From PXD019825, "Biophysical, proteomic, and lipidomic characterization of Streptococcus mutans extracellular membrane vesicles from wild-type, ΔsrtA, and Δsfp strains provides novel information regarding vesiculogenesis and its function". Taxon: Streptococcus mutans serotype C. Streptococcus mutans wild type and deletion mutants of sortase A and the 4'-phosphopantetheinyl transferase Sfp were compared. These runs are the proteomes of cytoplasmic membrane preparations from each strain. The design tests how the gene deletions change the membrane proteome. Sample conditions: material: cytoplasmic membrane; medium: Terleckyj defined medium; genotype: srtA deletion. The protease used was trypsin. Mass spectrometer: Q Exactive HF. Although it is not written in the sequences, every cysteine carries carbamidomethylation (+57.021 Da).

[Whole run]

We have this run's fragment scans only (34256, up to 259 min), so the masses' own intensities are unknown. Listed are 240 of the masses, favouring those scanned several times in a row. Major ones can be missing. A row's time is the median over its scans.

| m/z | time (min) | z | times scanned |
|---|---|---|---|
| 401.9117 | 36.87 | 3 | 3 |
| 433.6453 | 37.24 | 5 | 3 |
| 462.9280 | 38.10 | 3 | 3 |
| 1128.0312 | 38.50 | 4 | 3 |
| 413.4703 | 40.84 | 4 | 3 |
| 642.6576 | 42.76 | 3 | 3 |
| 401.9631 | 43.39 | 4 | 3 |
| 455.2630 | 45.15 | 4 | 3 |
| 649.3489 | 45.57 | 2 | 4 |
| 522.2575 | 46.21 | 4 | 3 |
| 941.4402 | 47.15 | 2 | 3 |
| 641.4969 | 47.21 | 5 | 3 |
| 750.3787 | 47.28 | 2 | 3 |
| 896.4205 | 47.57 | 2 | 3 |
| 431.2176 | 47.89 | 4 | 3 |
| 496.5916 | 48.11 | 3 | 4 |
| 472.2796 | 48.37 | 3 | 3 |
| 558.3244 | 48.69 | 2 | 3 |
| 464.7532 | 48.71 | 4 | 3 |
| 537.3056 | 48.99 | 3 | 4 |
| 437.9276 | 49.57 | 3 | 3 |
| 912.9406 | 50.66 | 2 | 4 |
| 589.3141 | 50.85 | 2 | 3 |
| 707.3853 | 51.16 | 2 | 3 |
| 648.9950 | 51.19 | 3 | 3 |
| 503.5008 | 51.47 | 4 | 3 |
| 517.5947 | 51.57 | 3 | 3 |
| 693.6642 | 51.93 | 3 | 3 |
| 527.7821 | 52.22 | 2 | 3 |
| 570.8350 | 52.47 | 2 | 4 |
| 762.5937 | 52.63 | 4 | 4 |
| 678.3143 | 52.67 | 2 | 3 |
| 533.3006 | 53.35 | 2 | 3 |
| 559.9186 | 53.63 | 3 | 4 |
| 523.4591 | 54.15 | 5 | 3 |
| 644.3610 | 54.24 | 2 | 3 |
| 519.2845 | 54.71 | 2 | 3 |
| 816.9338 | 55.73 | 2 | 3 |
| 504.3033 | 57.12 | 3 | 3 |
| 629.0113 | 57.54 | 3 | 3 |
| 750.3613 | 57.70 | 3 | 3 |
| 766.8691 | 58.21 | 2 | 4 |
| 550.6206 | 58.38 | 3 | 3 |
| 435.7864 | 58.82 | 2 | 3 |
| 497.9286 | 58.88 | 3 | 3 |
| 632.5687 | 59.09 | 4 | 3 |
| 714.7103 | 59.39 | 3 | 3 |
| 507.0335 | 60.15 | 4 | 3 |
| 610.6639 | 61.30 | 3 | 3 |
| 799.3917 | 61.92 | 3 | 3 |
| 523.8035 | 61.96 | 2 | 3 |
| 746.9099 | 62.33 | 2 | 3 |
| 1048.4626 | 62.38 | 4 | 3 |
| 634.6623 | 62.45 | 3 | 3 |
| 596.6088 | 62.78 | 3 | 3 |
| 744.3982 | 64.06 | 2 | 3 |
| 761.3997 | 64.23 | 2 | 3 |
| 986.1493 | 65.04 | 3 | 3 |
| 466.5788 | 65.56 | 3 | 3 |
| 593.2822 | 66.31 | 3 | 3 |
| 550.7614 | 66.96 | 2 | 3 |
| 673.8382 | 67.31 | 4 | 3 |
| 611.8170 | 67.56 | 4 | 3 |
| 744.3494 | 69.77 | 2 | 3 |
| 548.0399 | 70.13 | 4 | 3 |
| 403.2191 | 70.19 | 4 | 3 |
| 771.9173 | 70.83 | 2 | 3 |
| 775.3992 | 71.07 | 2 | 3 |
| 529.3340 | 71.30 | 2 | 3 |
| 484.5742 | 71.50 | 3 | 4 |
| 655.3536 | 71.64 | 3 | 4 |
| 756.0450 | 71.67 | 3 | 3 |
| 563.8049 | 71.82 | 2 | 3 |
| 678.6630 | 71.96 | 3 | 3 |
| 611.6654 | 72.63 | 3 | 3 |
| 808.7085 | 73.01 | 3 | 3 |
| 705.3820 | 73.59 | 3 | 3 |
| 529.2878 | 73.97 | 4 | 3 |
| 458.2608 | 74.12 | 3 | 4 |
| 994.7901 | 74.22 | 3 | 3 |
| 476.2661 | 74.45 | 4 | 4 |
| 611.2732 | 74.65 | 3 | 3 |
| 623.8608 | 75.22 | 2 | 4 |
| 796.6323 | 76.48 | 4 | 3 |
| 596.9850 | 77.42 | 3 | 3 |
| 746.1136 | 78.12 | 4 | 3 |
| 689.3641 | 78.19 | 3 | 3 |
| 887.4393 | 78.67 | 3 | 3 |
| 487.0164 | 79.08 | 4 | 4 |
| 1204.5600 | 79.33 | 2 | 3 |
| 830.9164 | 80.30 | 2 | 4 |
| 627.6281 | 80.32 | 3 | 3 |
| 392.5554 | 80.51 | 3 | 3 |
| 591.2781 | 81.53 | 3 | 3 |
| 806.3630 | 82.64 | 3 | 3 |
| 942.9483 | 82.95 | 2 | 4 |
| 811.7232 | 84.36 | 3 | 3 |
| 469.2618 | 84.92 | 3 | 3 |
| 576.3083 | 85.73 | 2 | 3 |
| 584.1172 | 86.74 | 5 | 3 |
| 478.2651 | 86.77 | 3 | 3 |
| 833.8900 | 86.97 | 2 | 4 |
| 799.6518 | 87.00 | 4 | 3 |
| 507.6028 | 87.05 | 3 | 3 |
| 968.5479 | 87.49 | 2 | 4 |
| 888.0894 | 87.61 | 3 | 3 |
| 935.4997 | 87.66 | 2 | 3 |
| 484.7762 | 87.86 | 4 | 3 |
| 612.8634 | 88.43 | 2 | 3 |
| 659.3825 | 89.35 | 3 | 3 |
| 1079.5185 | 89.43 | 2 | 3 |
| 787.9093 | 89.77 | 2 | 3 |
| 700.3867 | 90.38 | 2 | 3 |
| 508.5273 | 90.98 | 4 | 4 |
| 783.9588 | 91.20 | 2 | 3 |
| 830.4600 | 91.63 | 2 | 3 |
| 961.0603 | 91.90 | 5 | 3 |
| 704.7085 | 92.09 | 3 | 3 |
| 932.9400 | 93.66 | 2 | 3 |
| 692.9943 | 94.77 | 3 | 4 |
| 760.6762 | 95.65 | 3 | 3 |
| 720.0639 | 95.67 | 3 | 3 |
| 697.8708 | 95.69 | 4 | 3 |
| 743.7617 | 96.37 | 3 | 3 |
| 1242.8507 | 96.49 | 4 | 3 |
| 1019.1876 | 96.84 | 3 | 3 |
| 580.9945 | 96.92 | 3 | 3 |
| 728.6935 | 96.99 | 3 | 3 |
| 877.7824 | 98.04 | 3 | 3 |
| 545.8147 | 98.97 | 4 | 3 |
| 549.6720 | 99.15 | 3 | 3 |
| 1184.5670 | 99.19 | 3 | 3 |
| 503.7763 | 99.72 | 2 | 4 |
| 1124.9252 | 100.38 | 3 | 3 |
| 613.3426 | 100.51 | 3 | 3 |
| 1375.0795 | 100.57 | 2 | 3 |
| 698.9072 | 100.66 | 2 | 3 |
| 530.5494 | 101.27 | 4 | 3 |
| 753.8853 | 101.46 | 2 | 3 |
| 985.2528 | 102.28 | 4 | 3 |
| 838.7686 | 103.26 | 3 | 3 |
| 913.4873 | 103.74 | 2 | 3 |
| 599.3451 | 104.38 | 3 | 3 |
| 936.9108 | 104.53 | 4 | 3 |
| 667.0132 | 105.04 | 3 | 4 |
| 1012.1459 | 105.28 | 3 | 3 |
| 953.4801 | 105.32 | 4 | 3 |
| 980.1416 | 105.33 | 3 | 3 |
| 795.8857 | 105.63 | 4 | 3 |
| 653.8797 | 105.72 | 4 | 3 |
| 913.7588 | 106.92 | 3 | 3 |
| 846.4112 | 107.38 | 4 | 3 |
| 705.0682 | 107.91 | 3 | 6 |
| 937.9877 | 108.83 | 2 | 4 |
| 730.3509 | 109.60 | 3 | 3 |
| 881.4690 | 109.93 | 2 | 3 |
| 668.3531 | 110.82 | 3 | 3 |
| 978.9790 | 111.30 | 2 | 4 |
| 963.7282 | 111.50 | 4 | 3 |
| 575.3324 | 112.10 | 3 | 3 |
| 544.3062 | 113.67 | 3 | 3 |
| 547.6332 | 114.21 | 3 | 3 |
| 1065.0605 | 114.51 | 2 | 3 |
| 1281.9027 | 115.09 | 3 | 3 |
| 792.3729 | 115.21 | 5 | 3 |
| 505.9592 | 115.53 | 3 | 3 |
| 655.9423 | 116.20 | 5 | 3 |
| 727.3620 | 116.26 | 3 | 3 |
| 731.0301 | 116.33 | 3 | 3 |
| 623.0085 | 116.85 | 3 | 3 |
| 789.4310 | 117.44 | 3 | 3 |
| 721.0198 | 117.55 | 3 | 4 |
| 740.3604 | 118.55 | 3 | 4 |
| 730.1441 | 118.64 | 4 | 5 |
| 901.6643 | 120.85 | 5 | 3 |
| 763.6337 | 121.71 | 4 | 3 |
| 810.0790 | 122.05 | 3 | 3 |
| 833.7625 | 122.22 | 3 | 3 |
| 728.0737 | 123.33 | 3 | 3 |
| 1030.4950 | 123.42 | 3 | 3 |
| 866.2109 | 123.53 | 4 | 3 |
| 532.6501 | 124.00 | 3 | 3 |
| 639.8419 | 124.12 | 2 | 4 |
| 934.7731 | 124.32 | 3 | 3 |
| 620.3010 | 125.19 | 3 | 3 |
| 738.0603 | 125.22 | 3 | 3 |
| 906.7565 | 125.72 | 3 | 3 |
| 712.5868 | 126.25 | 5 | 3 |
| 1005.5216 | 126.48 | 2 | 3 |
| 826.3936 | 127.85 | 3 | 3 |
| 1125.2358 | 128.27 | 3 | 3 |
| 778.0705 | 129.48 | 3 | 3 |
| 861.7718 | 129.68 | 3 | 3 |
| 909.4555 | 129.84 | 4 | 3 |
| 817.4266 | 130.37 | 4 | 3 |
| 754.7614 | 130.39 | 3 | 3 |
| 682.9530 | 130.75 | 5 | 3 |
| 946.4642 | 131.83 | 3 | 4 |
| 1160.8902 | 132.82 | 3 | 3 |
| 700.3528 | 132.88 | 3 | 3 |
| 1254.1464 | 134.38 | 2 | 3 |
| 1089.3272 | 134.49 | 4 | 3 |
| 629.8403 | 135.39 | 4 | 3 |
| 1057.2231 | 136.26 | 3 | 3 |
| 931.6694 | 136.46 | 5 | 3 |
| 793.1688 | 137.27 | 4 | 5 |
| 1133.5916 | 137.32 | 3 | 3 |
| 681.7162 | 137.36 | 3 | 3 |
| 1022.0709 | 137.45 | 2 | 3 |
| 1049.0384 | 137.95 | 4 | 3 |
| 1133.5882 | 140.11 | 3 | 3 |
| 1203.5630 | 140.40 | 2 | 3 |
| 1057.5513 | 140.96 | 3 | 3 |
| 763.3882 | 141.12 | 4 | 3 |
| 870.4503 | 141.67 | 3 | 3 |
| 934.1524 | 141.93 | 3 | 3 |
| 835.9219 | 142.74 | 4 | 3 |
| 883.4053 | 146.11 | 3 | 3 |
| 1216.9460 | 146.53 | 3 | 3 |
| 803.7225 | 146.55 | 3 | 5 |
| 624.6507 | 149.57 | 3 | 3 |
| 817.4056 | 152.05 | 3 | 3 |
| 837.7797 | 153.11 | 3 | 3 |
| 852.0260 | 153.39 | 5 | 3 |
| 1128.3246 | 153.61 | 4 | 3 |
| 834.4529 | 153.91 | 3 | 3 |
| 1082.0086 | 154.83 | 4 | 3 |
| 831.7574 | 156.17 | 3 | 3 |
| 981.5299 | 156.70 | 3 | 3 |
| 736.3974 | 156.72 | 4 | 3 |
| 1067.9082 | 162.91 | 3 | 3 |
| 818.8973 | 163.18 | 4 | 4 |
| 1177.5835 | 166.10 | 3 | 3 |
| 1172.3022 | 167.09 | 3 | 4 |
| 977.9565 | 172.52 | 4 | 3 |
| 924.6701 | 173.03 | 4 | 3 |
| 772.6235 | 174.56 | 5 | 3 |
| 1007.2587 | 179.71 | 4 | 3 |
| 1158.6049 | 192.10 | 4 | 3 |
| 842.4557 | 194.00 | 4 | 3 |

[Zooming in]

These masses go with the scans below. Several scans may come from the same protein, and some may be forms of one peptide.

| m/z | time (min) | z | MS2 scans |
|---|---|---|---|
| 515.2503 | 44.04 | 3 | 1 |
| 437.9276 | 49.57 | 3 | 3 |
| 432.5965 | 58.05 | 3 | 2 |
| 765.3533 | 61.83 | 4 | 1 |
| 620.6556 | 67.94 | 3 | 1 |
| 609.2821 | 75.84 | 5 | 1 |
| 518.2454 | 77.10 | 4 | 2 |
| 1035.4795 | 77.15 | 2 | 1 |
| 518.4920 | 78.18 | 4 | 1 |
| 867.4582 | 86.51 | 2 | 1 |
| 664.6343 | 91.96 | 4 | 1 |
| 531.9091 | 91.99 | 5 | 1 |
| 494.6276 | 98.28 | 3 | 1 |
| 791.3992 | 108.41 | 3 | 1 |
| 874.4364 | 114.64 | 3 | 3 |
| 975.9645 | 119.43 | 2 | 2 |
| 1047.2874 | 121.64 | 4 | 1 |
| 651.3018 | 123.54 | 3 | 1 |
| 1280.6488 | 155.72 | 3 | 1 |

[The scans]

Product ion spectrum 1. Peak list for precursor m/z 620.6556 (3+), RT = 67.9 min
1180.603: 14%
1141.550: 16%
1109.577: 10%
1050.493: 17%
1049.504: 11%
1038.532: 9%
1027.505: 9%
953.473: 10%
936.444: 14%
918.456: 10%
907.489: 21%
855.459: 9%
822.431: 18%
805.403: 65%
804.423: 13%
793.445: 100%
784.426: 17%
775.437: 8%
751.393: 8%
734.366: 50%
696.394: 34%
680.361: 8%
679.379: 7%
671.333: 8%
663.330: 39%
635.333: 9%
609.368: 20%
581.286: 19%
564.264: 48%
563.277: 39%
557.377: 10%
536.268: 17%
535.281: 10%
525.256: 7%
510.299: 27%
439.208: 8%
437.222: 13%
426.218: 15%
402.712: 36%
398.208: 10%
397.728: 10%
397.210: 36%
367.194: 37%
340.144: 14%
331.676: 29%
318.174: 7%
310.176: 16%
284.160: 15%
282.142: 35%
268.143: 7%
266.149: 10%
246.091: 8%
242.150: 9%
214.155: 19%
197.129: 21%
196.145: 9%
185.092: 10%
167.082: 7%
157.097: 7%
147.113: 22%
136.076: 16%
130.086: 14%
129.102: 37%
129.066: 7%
Candidate sequences:
  QLAMHVAAMNPSVLSYK: 99%
Matched peaks: 129.102: y1-H2O+, 130.086: y1-NH3+, 136.076: imm(Y), 147.113: y1+, 157.097: internal-PS-CO, 167.082: internal-PS-H2O, 185.092: internal-PS, 214.155: a2+, 242.150: b2+, 246.091: internal-MN, 266.149: internal-PSV-H2O, 282.142: b5-H2O++, 284.160: internal-PSV, 310.176: y2+, 331.676: b6-H2O++, 340.144: internal-AMH, 367.194: b7-H2O++, 397.210: y3+, 402.712: b8-H2O++, 426.218: b4-H2O+, 510.299: y4+, 525.256: b10-H2O++, 563.277: b5-H2O+, 564.264: b5-NH3+, 581.286: b5+, 609.368: y5+, 663.330: b6-NH3+, 680.361: b6+, 696.394: y6+, 734.366: b7-NH3+, 751.393: b7+, 775.437: y7-H2O+, 793.445: y7+, 804.423: b8-H2O+, 805.403: b8-NH3+, 822.431: b8+, 907.489: y8+, 936.444: b9-NH3+, 953.473: b9+, 1038.532: y9+, 1049.504: b10-H2O+, 1050.493: b10-NH3+, 1109.577: y10+, 1180.603: y11+

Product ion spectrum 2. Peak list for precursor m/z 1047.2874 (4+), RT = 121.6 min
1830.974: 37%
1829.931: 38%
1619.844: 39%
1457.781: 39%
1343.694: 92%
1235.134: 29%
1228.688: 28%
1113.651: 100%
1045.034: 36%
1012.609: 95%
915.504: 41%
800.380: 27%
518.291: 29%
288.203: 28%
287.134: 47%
Candidate sequences:
  TGQLTEQDWQNITLAQGTLADAPIYIDDTPGIKVTEIR with an M+1 precursor: 40%
  TGQLTEQDWQN[Deamidated]ITLAQGTLADAPIYIDDTPGIKVTEIR: 10%
The 1 Da shift has two readings: isotope or deamidation.
Matched peaks under the best match: 287.134: b3+, 288.203: y2+, 518.291: y4+, 915.504: y16++, 1012.609: y9+, 1113.651: y10+, 1228.688: y11+, 1235.134: y23-NH3++, 1343.694: y12+, 1619.844: y14+

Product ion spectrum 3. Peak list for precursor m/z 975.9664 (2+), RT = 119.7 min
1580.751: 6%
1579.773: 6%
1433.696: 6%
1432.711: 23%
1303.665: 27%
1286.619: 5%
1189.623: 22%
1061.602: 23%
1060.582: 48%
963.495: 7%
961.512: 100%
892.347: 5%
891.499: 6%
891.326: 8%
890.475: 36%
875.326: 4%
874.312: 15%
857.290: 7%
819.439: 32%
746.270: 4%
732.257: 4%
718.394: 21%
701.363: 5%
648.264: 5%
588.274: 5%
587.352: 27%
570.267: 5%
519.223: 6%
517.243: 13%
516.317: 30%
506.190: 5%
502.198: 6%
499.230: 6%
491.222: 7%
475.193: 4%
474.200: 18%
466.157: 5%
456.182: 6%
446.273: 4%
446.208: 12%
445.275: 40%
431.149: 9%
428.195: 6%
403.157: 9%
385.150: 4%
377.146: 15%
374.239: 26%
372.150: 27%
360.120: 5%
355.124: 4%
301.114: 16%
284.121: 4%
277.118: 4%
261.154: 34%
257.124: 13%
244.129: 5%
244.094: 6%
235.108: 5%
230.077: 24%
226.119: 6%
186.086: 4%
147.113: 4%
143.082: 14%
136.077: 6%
Candidate sequences:
  AANDFENEVAATMAAALNK: 99%
Matched peaks: 143.082: b2+, 147.113: y1+, 186.086: internal-AN, 230.077: internal-ND, 244.094: internal-EN, 244.129: y2-NH3+, 257.124: b3+, 261.154: y2+, 277.118: internal-FE, 301.114: internal-AND, 355.124: b4-NH3+, 372.150: b4+, 374.239: y3+, 377.146: internal-NDF, 445.275: y4+, 491.222: a5+, 502.198: b5-NH3+, 506.190: internal-NDFE, 516.317: y5+, 519.223: b5+, 587.352: y6+, 648.264: b6+, 701.363: y7-NH3+, 718.394: y7+, 819.439: y8+, 874.312: b8-NH3+, 890.475: y9+, 961.512: y10+, 1060.582: y11+, 1189.623: y12+, 1303.665: y13+, 1432.711: y14+, 1579.773: y15+

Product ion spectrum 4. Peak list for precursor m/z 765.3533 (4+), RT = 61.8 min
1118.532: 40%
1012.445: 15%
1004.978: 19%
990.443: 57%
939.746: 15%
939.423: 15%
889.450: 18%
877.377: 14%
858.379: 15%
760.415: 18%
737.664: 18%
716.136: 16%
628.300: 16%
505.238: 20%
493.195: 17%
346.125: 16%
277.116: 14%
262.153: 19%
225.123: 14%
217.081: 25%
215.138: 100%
Candidate sequences:
  ELSEEFIHDELAQM[Oxidation]NHKIEQDNESR with an M+1 precursor: 90%
Matched peaks: 215.138: a2+, 217.081: internal-SE, 225.123: b2-H2O+, 262.153: y2+, 277.116: internal-EF, 346.125: internal-SEE, 505.238: y4+, 628.300: y10++, 858.379: y14++, 877.377: y7+, 990.443: y8+, 1118.532: y9+

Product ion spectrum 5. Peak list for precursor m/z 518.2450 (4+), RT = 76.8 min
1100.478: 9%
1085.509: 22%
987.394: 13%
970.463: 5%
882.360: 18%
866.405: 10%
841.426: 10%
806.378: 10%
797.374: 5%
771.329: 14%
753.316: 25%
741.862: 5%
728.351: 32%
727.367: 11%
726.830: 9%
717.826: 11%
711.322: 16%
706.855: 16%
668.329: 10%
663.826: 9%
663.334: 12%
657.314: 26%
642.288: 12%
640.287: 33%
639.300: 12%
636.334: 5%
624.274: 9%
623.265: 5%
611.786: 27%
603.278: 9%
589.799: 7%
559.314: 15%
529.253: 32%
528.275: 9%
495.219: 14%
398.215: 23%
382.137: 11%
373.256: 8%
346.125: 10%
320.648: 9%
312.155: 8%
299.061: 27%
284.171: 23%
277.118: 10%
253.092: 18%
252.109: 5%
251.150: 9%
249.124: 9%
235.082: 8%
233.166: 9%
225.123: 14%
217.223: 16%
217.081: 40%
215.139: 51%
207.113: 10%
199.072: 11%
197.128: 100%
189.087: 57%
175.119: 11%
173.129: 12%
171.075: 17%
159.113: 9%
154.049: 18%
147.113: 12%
Candidate sequences:
  ELSEEFIHDELAQMNHK: 99%
Matched peaks: 147.113: y1+, 215.139: a2+, 225.123: b2-H2O+, 284.171: y2+, 312.155: b3-H2O+, 320.648: y5-NH3++, 346.125: internal-SEE, 382.137: internal-HDE, 398.215: y3+, 495.219: internal-IHDE, 529.253: y4+, 603.278: y10-NH3++, 611.786: y10++, 640.287: y5-NH3+, 657.314: y5+, 668.329: y11++, 711.322: y6-NH3+, 728.351: y6+, 741.862: y12++, 797.374: y13-H2O++, 806.378: y13++, 841.426: y7+, 970.463: y8+, 1085.509: y9+, 1100.478: b9+

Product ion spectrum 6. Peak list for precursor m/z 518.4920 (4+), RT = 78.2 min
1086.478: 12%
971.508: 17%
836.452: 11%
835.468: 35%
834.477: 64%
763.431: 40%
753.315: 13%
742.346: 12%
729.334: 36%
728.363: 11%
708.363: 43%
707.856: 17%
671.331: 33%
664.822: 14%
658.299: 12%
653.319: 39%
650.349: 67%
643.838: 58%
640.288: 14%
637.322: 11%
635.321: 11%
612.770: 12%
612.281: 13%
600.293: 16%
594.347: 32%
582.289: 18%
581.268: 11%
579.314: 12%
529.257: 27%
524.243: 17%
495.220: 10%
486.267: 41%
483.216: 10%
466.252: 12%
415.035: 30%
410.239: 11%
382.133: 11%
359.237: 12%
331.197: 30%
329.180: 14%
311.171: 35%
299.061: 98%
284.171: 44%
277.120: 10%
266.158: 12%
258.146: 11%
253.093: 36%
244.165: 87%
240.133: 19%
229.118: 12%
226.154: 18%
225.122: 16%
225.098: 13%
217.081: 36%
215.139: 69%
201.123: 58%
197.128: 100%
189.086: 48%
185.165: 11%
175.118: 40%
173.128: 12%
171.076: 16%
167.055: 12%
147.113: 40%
Compared with scan 5, the neutral mass is about 0.99 Da heavier. Recurring here: scan 5's y1+, y2+ and y4+. Shifted by that mass, divided by the ion's charge: that scan's y5+ to 658.299, y6+ to 729.334, y9+ to 1086.478, y10++ to 612.281, y12++ to 742.346.
Candidate sequences:
  ELSEEFIHDELAQ[Deamidated]MNHK: 85%
  ELSEEFIHDELAQMN[Deamidated]HK: 10%
Too few site-determining ions to place the modification firmly.
Matched peaks under the best match: 147.113: y1+, 215.139: a2+, 225.122: b2-H2O+, 284.171: y2+, 529.257: y4+, 581.268: y14+++, 612.281: y10++, 658.299: y5+, 729.334: y6+, 742.346: y12++, 1086.478: y9+

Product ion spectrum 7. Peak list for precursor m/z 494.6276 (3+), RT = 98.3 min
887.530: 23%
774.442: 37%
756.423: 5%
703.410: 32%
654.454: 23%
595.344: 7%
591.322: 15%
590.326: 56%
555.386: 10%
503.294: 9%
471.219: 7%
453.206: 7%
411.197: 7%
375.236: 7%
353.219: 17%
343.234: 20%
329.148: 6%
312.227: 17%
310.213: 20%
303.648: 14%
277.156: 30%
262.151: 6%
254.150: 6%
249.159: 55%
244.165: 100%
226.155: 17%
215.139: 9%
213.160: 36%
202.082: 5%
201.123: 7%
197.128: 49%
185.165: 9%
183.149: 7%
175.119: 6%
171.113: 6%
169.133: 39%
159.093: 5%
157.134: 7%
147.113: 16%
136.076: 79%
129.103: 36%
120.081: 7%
Candidate sequences:
  ELGVPVIALSQLSR: 99%
Matched peaks: 175.119: y1+, 215.139: a2+, 254.150: internal-GVP, 262.151: y2+, 310.213: internal-PVI, 353.219: internal-GVPV, 375.236: y3+, 503.294: y4+, 590.326: y5+, 595.344: b6+, 703.410: y6+, 774.442: y7+, 887.530: y8+

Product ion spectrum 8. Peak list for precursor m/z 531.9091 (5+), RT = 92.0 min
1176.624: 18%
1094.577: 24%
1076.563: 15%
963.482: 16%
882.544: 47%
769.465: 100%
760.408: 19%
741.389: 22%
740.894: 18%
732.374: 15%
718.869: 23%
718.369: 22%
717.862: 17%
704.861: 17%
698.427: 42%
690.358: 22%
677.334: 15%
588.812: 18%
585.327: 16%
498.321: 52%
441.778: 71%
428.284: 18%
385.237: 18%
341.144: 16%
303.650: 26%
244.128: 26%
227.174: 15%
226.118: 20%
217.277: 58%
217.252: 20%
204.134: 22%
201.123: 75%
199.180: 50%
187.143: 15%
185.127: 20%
Candidate sequences:
  DLDKITTGLHPDQLIILAARPAVGK: 90%
Matched peaks: 185.127: internal-LA, 199.180: internal-LI-CO, 201.123: a2+, 204.134: y2+, 227.174: internal-LI, 244.128: internal-DK, 341.144: internal-PDQ, 385.237: y8++, 441.778: y9++, 498.321: y10++, 585.327: b5+, 698.427: y7+, 717.862: b13++, 718.369: b13++ iso1, 718.869: b13++ iso2, 769.465: y8+, 882.544: y9+, 1076.563: b10-H2O+, 1094.577: b10+

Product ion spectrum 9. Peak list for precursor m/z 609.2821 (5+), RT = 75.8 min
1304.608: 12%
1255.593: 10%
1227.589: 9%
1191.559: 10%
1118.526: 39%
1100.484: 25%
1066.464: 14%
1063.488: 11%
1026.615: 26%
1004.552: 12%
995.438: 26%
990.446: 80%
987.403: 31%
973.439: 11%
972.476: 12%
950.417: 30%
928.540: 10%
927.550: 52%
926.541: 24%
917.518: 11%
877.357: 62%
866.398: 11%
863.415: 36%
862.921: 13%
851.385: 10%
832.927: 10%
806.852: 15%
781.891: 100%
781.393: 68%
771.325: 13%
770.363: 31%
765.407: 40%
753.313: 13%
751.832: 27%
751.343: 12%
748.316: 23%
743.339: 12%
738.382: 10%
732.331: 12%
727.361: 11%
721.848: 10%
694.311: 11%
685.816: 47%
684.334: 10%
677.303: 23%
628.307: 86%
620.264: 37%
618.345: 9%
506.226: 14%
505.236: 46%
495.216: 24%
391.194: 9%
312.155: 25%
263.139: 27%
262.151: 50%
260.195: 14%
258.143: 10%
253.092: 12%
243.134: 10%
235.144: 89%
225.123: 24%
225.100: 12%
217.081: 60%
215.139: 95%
Candidate sequences:
  ELSEEFIHDELAQMN[Deamidated]HKIEQDNESR: 85%
  ELSEEFIHDELAQMNHKIEQDNESR with an M+1 precursor: 10%
The 1 Da shift has two readings: isotope or deamidation.
Matched peaks under the best match: 215.139: a2+, 217.081: internal-SE, 225.100: internal-HD-CO, 225.123: b2-H2O+, 243.134: b2+, 253.092: internal-HD, 262.151: y2+, 312.155: b3-H2O+, 391.194: y3+, 495.216: internal-IHDE, 505.236: y4+, 620.264: y5+, 628.307: y10++, 677.303: y11-NH3++, 685.816: y11++, 732.331: y18+++, 748.316: y6+, 751.343: y12++, 806.852: y13-NH3++, 877.357: y7+, 973.439: y8-NH3+, 990.446: y8+, 1100.484: b9+, 1118.526: y9+, 1255.593: y10+

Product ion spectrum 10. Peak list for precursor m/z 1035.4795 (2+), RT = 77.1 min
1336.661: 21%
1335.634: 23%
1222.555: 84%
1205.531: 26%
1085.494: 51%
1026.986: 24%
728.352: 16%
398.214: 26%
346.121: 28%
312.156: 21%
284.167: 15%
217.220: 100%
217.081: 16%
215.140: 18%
Same neutral mass as scan 5, at another charge and at about the same time. Shared peaks include scan 5's y2+, y3+, y6+ and y9+.
Candidate sequences:
  ELSEEFIHDELAQMNHK: 90%
Matched peaks: 215.140: a2+, 217.081: internal-SE, 284.167: y2+, 312.156: b3-H2O+, 346.121: internal-SEE, 398.214: y3+, 728.352: y6+, 1026.986: p-NH3++, 1085.494: y9+, 1205.531: y10-NH3+, 1222.555: y10+, 1335.634: y11+

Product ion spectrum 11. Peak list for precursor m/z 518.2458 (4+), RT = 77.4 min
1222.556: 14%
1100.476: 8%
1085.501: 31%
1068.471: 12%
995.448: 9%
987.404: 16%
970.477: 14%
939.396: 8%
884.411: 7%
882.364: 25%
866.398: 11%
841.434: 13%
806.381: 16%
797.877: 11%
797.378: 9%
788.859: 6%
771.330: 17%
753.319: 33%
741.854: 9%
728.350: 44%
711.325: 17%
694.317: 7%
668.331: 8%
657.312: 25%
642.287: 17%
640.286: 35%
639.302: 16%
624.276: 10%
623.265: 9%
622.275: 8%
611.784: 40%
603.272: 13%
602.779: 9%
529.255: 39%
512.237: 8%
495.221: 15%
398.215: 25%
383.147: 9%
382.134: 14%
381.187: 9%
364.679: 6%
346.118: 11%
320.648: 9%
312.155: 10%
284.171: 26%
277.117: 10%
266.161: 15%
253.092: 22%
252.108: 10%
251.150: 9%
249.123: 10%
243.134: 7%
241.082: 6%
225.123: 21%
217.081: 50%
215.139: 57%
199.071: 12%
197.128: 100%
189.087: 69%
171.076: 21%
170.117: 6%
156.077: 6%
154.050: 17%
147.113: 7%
The same precursor as scan 5. Recurring here: that scan's y6+, y7+, y8+, y9+, y10++, y11++, y12++ and y13++.
Candidate sequences:
  ELSEEFIHDELAQMNHK: 99%
Matched peaks: 147.113: y1+, 189.087: internal-SE-CO, 199.071: internal-SE-H2O, 215.139: a2+, 217.081: internal-SE, 225.123: b2-H2O+, 243.134: b2+, 249.123: internal-EF-CO, 251.150: internal-IH, 252.108: internal-NH, 253.092: internal-HD, 266.161: y2-H2O+, 277.117: internal-EF, 284.171: y2+, 312.155: b3-H2O+, 320.648: y5-NH3++, 364.679: y6++, 381.187: y3-NH3+, 382.134: internal-HDE, 383.147: internal-MNH, 398.215: y3+, 495.221: internal-IHDE, 529.255: y4+, 602.779: y10-H2O++, 603.272: y10-NH3++, 611.784: y10++, 640.286: y5-NH3+, 657.312: y5+, 668.331: y11++, 711.325: y6-NH3+, 728.350: y6+, 741.854: y12++, 797.378: y13-H2O++, 797.877: y13-H2O++ iso1, 806.381: y13++, 841.434: y7+, 970.477: y8+, 1068.471: y9-NH3+, 1085.501: y9+, 1222.556: y10+

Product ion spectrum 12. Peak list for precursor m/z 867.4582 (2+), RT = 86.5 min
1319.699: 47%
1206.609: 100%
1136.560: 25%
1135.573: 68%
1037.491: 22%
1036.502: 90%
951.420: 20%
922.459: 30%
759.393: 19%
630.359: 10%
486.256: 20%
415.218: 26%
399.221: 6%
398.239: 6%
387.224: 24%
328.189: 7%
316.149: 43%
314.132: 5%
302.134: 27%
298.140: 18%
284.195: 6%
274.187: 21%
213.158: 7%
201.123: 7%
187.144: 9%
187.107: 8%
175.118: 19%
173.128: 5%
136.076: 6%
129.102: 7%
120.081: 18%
Candidate sequences:
  ISDVLAVNYENLEVR: 99%
Matched peaks: 136.076: imm(Y), 173.128: a2+, 175.118: y1+, 201.123: b2+, 213.158: internal-VL, 274.187: y2+, 284.195: internal-VLA, 298.140: b3-H2O+, 302.134: internal-SDV, 316.149: b3+, 387.224: a4+, 398.239: internal-LAVN, 399.221: internal-DVLA, 415.218: b4+, 630.359: y5+, 759.393: y6+, 922.459: y7+, 1036.502: y8+, 1135.573: y9+, 1206.609: y10+, 1319.699: y11+

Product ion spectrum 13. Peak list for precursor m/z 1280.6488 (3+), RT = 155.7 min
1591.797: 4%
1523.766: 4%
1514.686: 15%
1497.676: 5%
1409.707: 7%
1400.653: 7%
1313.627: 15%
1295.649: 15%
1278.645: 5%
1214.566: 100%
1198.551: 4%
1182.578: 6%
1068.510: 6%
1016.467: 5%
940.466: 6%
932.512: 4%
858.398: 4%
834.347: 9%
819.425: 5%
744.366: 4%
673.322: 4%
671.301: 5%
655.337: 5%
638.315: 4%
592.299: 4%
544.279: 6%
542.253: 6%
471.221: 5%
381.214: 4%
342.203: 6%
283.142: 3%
Candidate sequences:
  AILDNQGDLQNIGGISYLVELVNSVPTSANAEYYAK: 90%
Matched peaks: 342.203: internal-ILD, 381.214: y3+, 471.221: internal-LDNQ, 542.253: internal-PTSANA, 544.279: y4+, 638.315: b6-NH3+, 655.337: b6+, 673.322: y5+, 744.366: y6+, 858.398: y7+, 940.466: b9+, 1016.467: y9+, 1182.578: b11+, 1214.566: y11+, 1278.645: b12-NH3+, 1295.649: b12+, 1313.627: y12+, 1400.653: y13+, 1409.707: b14+, 1497.676: y14-NH3+, 1514.686: y14+, 1591.797: b16-H2O+

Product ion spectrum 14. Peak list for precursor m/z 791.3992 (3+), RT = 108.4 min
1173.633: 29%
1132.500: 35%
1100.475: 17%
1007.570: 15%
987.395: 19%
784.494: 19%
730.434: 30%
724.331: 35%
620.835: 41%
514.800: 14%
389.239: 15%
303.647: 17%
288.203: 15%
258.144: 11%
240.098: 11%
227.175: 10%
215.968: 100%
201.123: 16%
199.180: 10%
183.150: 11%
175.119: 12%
Candidate sequences:
  GDKDEGQEQLVDNTIEVILEK: 90%
Matched peaks: 258.144: y2-H2O+, 389.239: y3+, 730.434: y6+, 987.395: b9+, 1100.475: b10+, 1173.633: y10+

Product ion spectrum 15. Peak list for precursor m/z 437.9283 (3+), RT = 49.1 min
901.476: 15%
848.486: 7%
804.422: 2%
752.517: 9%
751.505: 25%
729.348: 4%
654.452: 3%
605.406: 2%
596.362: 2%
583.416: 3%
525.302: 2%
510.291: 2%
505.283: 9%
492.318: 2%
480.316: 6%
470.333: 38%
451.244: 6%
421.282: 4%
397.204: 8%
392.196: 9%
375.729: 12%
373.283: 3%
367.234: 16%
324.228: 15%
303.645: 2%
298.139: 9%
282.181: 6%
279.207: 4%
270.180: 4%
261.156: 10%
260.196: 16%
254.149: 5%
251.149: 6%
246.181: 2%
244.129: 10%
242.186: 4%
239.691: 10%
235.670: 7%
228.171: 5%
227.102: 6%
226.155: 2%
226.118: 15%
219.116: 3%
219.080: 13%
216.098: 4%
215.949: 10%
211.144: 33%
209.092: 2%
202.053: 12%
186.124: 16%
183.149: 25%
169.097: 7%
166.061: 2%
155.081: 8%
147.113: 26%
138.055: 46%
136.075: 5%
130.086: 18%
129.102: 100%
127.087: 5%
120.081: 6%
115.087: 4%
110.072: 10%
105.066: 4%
Candidate sequences:
  AM[Oxidation]VDKPALPLLK: 99%
Matched peaks: 129.102: y1-H2O+, 130.086: y1-NH3+, 147.113: y1+, 155.081: b2-CH4SO+, 219.080: b2+, 235.670: y4++, 242.186: y2-H2O+, 254.149: b3-CH4SO+, 260.196: y2+, 282.181: internal-PAL, 324.228: internal-LPL, 373.283: y3+, 470.333: y4+, 492.318: internal-PALPL, 583.416: y5+, 654.452: y6+, 751.505: y7+
Another precursor seems to contribute: VKPIIIGKPEAVIMNK, 4+, precursor 438.27. Ions: 228.171: b2+, 261.156: y2+, 392.196: y3+, 505.283: y4+, 804.422: y7+, 901.476: y8+

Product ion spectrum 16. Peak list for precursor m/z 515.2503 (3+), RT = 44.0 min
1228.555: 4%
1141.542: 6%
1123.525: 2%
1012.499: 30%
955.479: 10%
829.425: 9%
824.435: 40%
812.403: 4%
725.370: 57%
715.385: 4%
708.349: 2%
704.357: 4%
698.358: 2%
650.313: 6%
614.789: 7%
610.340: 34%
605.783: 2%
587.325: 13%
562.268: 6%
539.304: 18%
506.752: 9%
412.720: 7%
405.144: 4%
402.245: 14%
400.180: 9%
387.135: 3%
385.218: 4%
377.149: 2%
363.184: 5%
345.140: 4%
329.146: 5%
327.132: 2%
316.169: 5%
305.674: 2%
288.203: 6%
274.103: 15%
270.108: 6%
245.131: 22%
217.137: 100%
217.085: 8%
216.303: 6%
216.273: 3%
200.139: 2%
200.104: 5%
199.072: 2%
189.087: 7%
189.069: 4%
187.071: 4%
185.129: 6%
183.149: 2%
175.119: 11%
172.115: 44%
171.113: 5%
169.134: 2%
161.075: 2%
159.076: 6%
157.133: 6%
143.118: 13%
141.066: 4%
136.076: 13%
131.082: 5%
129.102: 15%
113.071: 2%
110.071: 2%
Candidate sequences:
  MLASEGMVDAHNLR: 99%
Matched peaks: 110.071: imm(H), 131.082: internal-AS-CO, 141.066: internal-AS-H2O, 157.133: internal-LA-CO, 159.076: internal-AS, 161.075: internal-GM-CO, 175.119: y1+, 185.129: internal-LA, 187.071: internal-EG, 189.069: internal-GM, 217.137: a2+, 245.131: b2+, 274.103: internal-SEG, 288.203: y2+, 305.674: y5++, 316.169: b3+, 345.140: internal-ASEG, 363.184: y6++, 385.218: y3-NH3+, 402.245: y3+, 405.144: internal-SEGM, 412.720: y7++, 506.752: y9++, 539.304: y4+, 562.268: y10-H2O++, 605.783: y11-H2O++, 610.340: y5+, 614.789: y11++, 650.313: y12++, 708.349: y6-NH3+, 725.370: y6+, 824.435: y7+, 955.479: y8+, 1012.499: y9+, 1123.525: y10-H2O+, 1141.542: y10+

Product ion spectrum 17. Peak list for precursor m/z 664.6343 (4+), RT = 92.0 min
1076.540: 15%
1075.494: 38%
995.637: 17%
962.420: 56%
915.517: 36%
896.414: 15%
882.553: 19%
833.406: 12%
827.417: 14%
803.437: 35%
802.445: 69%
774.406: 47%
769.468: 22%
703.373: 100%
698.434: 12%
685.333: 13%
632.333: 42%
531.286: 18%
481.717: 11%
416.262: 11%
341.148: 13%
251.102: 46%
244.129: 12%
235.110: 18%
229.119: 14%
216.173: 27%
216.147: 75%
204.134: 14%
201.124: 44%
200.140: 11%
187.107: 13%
The same neutral mass as scan 8, in a different charge state and at about the same time. Recurring here: scan 8's y2+, y7+, y8+ and y9+.
Candidate sequences:
  DLDKITTGLHPDQLIILAARPAVGK: 90%
Matched peaks: 187.107: y2-NH3+, 201.124: a2+, 204.134: y2+, 229.119: b2+, 341.148: internal-PDQ, 698.434: y7+, 769.468: y8+, 774.406: b14++, 827.417: b8-NH3+, 882.553: y9+, 995.637: y10+

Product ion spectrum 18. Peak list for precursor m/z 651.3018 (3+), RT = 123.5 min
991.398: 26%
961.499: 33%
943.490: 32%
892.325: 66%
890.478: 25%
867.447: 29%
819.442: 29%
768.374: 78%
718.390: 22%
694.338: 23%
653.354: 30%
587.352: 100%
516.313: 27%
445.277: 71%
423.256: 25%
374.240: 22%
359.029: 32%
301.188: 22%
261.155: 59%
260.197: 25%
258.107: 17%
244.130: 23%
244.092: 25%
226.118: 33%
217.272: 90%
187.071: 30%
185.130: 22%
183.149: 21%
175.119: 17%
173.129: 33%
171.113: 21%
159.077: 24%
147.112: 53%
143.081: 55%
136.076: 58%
Compared with scan 3, the neutral mass is about 0.97 Da heavier. Shared peaks include scan 3's y3+, y4+, y5+, y6+, y7+, y8+, y9+ and y10+.
Candidate sequences:
  AAN[Deamidated]DFENEVAATMAAALNK: 90%
  AANDFEN[Deamidated]EVAATMAAALNK: 10%
Too few site-determining ions to place the modification firmly.
Matched peaks under the best match: 143.081: b2+, 147.112: y1+, 159.077: internal-AN[Deamidated]-CO, 171.113: internal-VA, 185.130: internal-AL, 187.071: internal-AN[Deamidated], 244.092: internal-EN, 244.130: y2-NH3+, 258.107: b3+, 261.155: y2+, 374.240: y3+, 445.277: y4+, 516.313: y5+, 587.352: y6+, 718.390: y7+, 819.442: y8+, 890.478: y9+, 892.325: b8+, 943.490: y10-H2O+, 961.499: y10+, 991.398: b9+

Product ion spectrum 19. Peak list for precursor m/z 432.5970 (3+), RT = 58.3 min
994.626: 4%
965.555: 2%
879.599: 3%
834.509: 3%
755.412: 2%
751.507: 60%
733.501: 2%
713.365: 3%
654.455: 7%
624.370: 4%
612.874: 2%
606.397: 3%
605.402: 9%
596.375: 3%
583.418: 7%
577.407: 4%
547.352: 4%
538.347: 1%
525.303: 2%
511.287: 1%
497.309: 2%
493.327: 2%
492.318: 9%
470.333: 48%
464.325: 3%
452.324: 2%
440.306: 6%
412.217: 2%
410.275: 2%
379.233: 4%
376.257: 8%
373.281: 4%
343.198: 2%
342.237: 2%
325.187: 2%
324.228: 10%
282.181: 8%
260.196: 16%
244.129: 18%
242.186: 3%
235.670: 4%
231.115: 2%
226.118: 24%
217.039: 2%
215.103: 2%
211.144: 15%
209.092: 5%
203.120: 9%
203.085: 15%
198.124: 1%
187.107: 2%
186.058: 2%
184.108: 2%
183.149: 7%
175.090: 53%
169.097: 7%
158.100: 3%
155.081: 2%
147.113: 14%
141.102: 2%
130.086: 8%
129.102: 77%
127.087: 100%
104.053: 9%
Compared with scan 15, the neutral mass is about 15.99 Da lighter. Recurring here: scan 15's y1+, y2+, y3+, y4+, y4++, y5+, y6+ and y7+. Shifted by that mass: that scan's b2+ to 203.085.
Candidate sequences:
  AMVDKPALPLLK: 99%
Matched peaks: 104.053: imm(M), 129.102: y1-H2O+, 130.086: y1-NH3+, 141.102: internal-PA-CO, 147.113: y1+, 169.097: internal-PA, 175.090: a2+, 183.149: internal-LP-CO, 187.107: internal-VD-CO, 203.085: b2+, 203.120: internal-MV-CO, 211.144: internal-LP, 215.103: internal-VD, 231.115: internal-MV, 235.670: y4++, 242.186: y2-H2O+, 244.129: internal-DK, 260.196: y2+, 282.181: internal-PAL, 324.228: internal-LPL, 343.198: internal-VDK, 373.281: y3+, 376.257: y7++, 379.233: internal-PALP, 410.275: internal-KPAL, 412.217: internal-DKPA, 440.306: y8++, 452.324: y4-H2O+, 470.333: y4+, 492.318: internal-PALPL, 538.347: y10-H2O++, 547.352: y10++, 583.418: y5+, 605.402: internal-PALPLL, 612.874: y11++, 654.455: y6+, 713.365: b7+, 751.507: y7+, 879.599: y8+, 994.626: y9+

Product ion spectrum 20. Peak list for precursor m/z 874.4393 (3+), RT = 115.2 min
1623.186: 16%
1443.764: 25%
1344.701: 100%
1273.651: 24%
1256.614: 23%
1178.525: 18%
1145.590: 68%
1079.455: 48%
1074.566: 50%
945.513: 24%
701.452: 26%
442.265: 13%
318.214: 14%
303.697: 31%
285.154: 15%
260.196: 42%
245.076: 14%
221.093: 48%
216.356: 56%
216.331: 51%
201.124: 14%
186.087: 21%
Candidate sequences:
  YGSKGQLTDEVVAQAEEDIKAELK: 90%
Matched peaks: 186.087: internal-GQ, 221.093: b2+, 245.076: internal-DE, 260.196: y2+, 442.265: y4-H2O+, 701.452: y6+, 945.513: y8+, 1074.566: y9+, 1145.590: y10+, 1256.614: y11-NH3+, 1273.651: y11+, 1344.701: y12+, 1443.764: y13+

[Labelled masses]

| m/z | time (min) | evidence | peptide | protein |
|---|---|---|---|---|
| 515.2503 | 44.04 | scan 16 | MLASEGMVDAHNLR | dnaB |
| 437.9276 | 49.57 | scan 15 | AM[Oxidation]VDKPALPLLK | tsf |
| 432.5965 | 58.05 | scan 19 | AMVDKPALPLLK | tsf |
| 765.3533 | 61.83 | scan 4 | ELSEEFIHDELAQM[Oxidation]NHKIEQDNESR with an M+1 precursor | tsf |
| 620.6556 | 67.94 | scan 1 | QLAMHVAAMNPSVLSYK | tsf |
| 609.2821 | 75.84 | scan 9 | ELSEEFIHDELAQMN[Deamidated]HKIEQDNESR | tsf |
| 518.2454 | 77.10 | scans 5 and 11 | ELSEEFIHDELAQMNHK | tsf |
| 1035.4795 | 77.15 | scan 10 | ELSEEFIHDELAQMNHK | tsf |
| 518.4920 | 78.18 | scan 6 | ELSEEFIHDELAQ[Deamidated]MNHK (site uncertain) | tsf |
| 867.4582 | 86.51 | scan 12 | ISDVLAVNYENLEVR | dnaB |
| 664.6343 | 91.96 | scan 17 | DLDKITTGLHPDQLIILAARPAVGK | dnaB |
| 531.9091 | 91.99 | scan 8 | DLDKITTGLHPDQLIILAARPAVGK | dnaB |
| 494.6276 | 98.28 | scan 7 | ELGVPVIALSQLSR | dnaB |
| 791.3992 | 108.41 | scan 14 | GDKDEGQEQLVDNTIEVILEK | dnaB |
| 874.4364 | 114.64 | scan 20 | YGSKGQLTDEVVAQAEEDIKAELK | tsf |
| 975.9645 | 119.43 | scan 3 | AANDFENEVAATMAAALNK | tsf |
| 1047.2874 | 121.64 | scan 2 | TGQLTEQDWQNITLAQGTLADAPIYIDDTPGIKVTEIR with an M+1 precursor (only a guess) | dnaB, if the peptide is right |
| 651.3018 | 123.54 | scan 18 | AAN[Deamidated]DFENEVAATMAAALNK (site uncertain) | tsf |
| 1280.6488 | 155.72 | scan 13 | AILDNQGDLQNIGGISYLVELVNSVPTSANAEYYAK | dnaB |

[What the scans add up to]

- Scans 1, 3, 4, 5, 6, 9, 10, 11, 15, 18, 19 and 20: 6 peptides of Elongation factor Ts (tsf, Q8DS12). These scans cover residues 181-258 and 330-348 of its 348 residues.
- Scans 7, 8, 12, 13, 14, 16 and 17: 6 peptides of Replicative DNA helicase (dnaB, A0AAX1K1S2). These scans cover residues 72-107, 162-176, 192-216, 251-264, 352-365 and 405-425 of its 454 residues. Scan 2 may belong here too.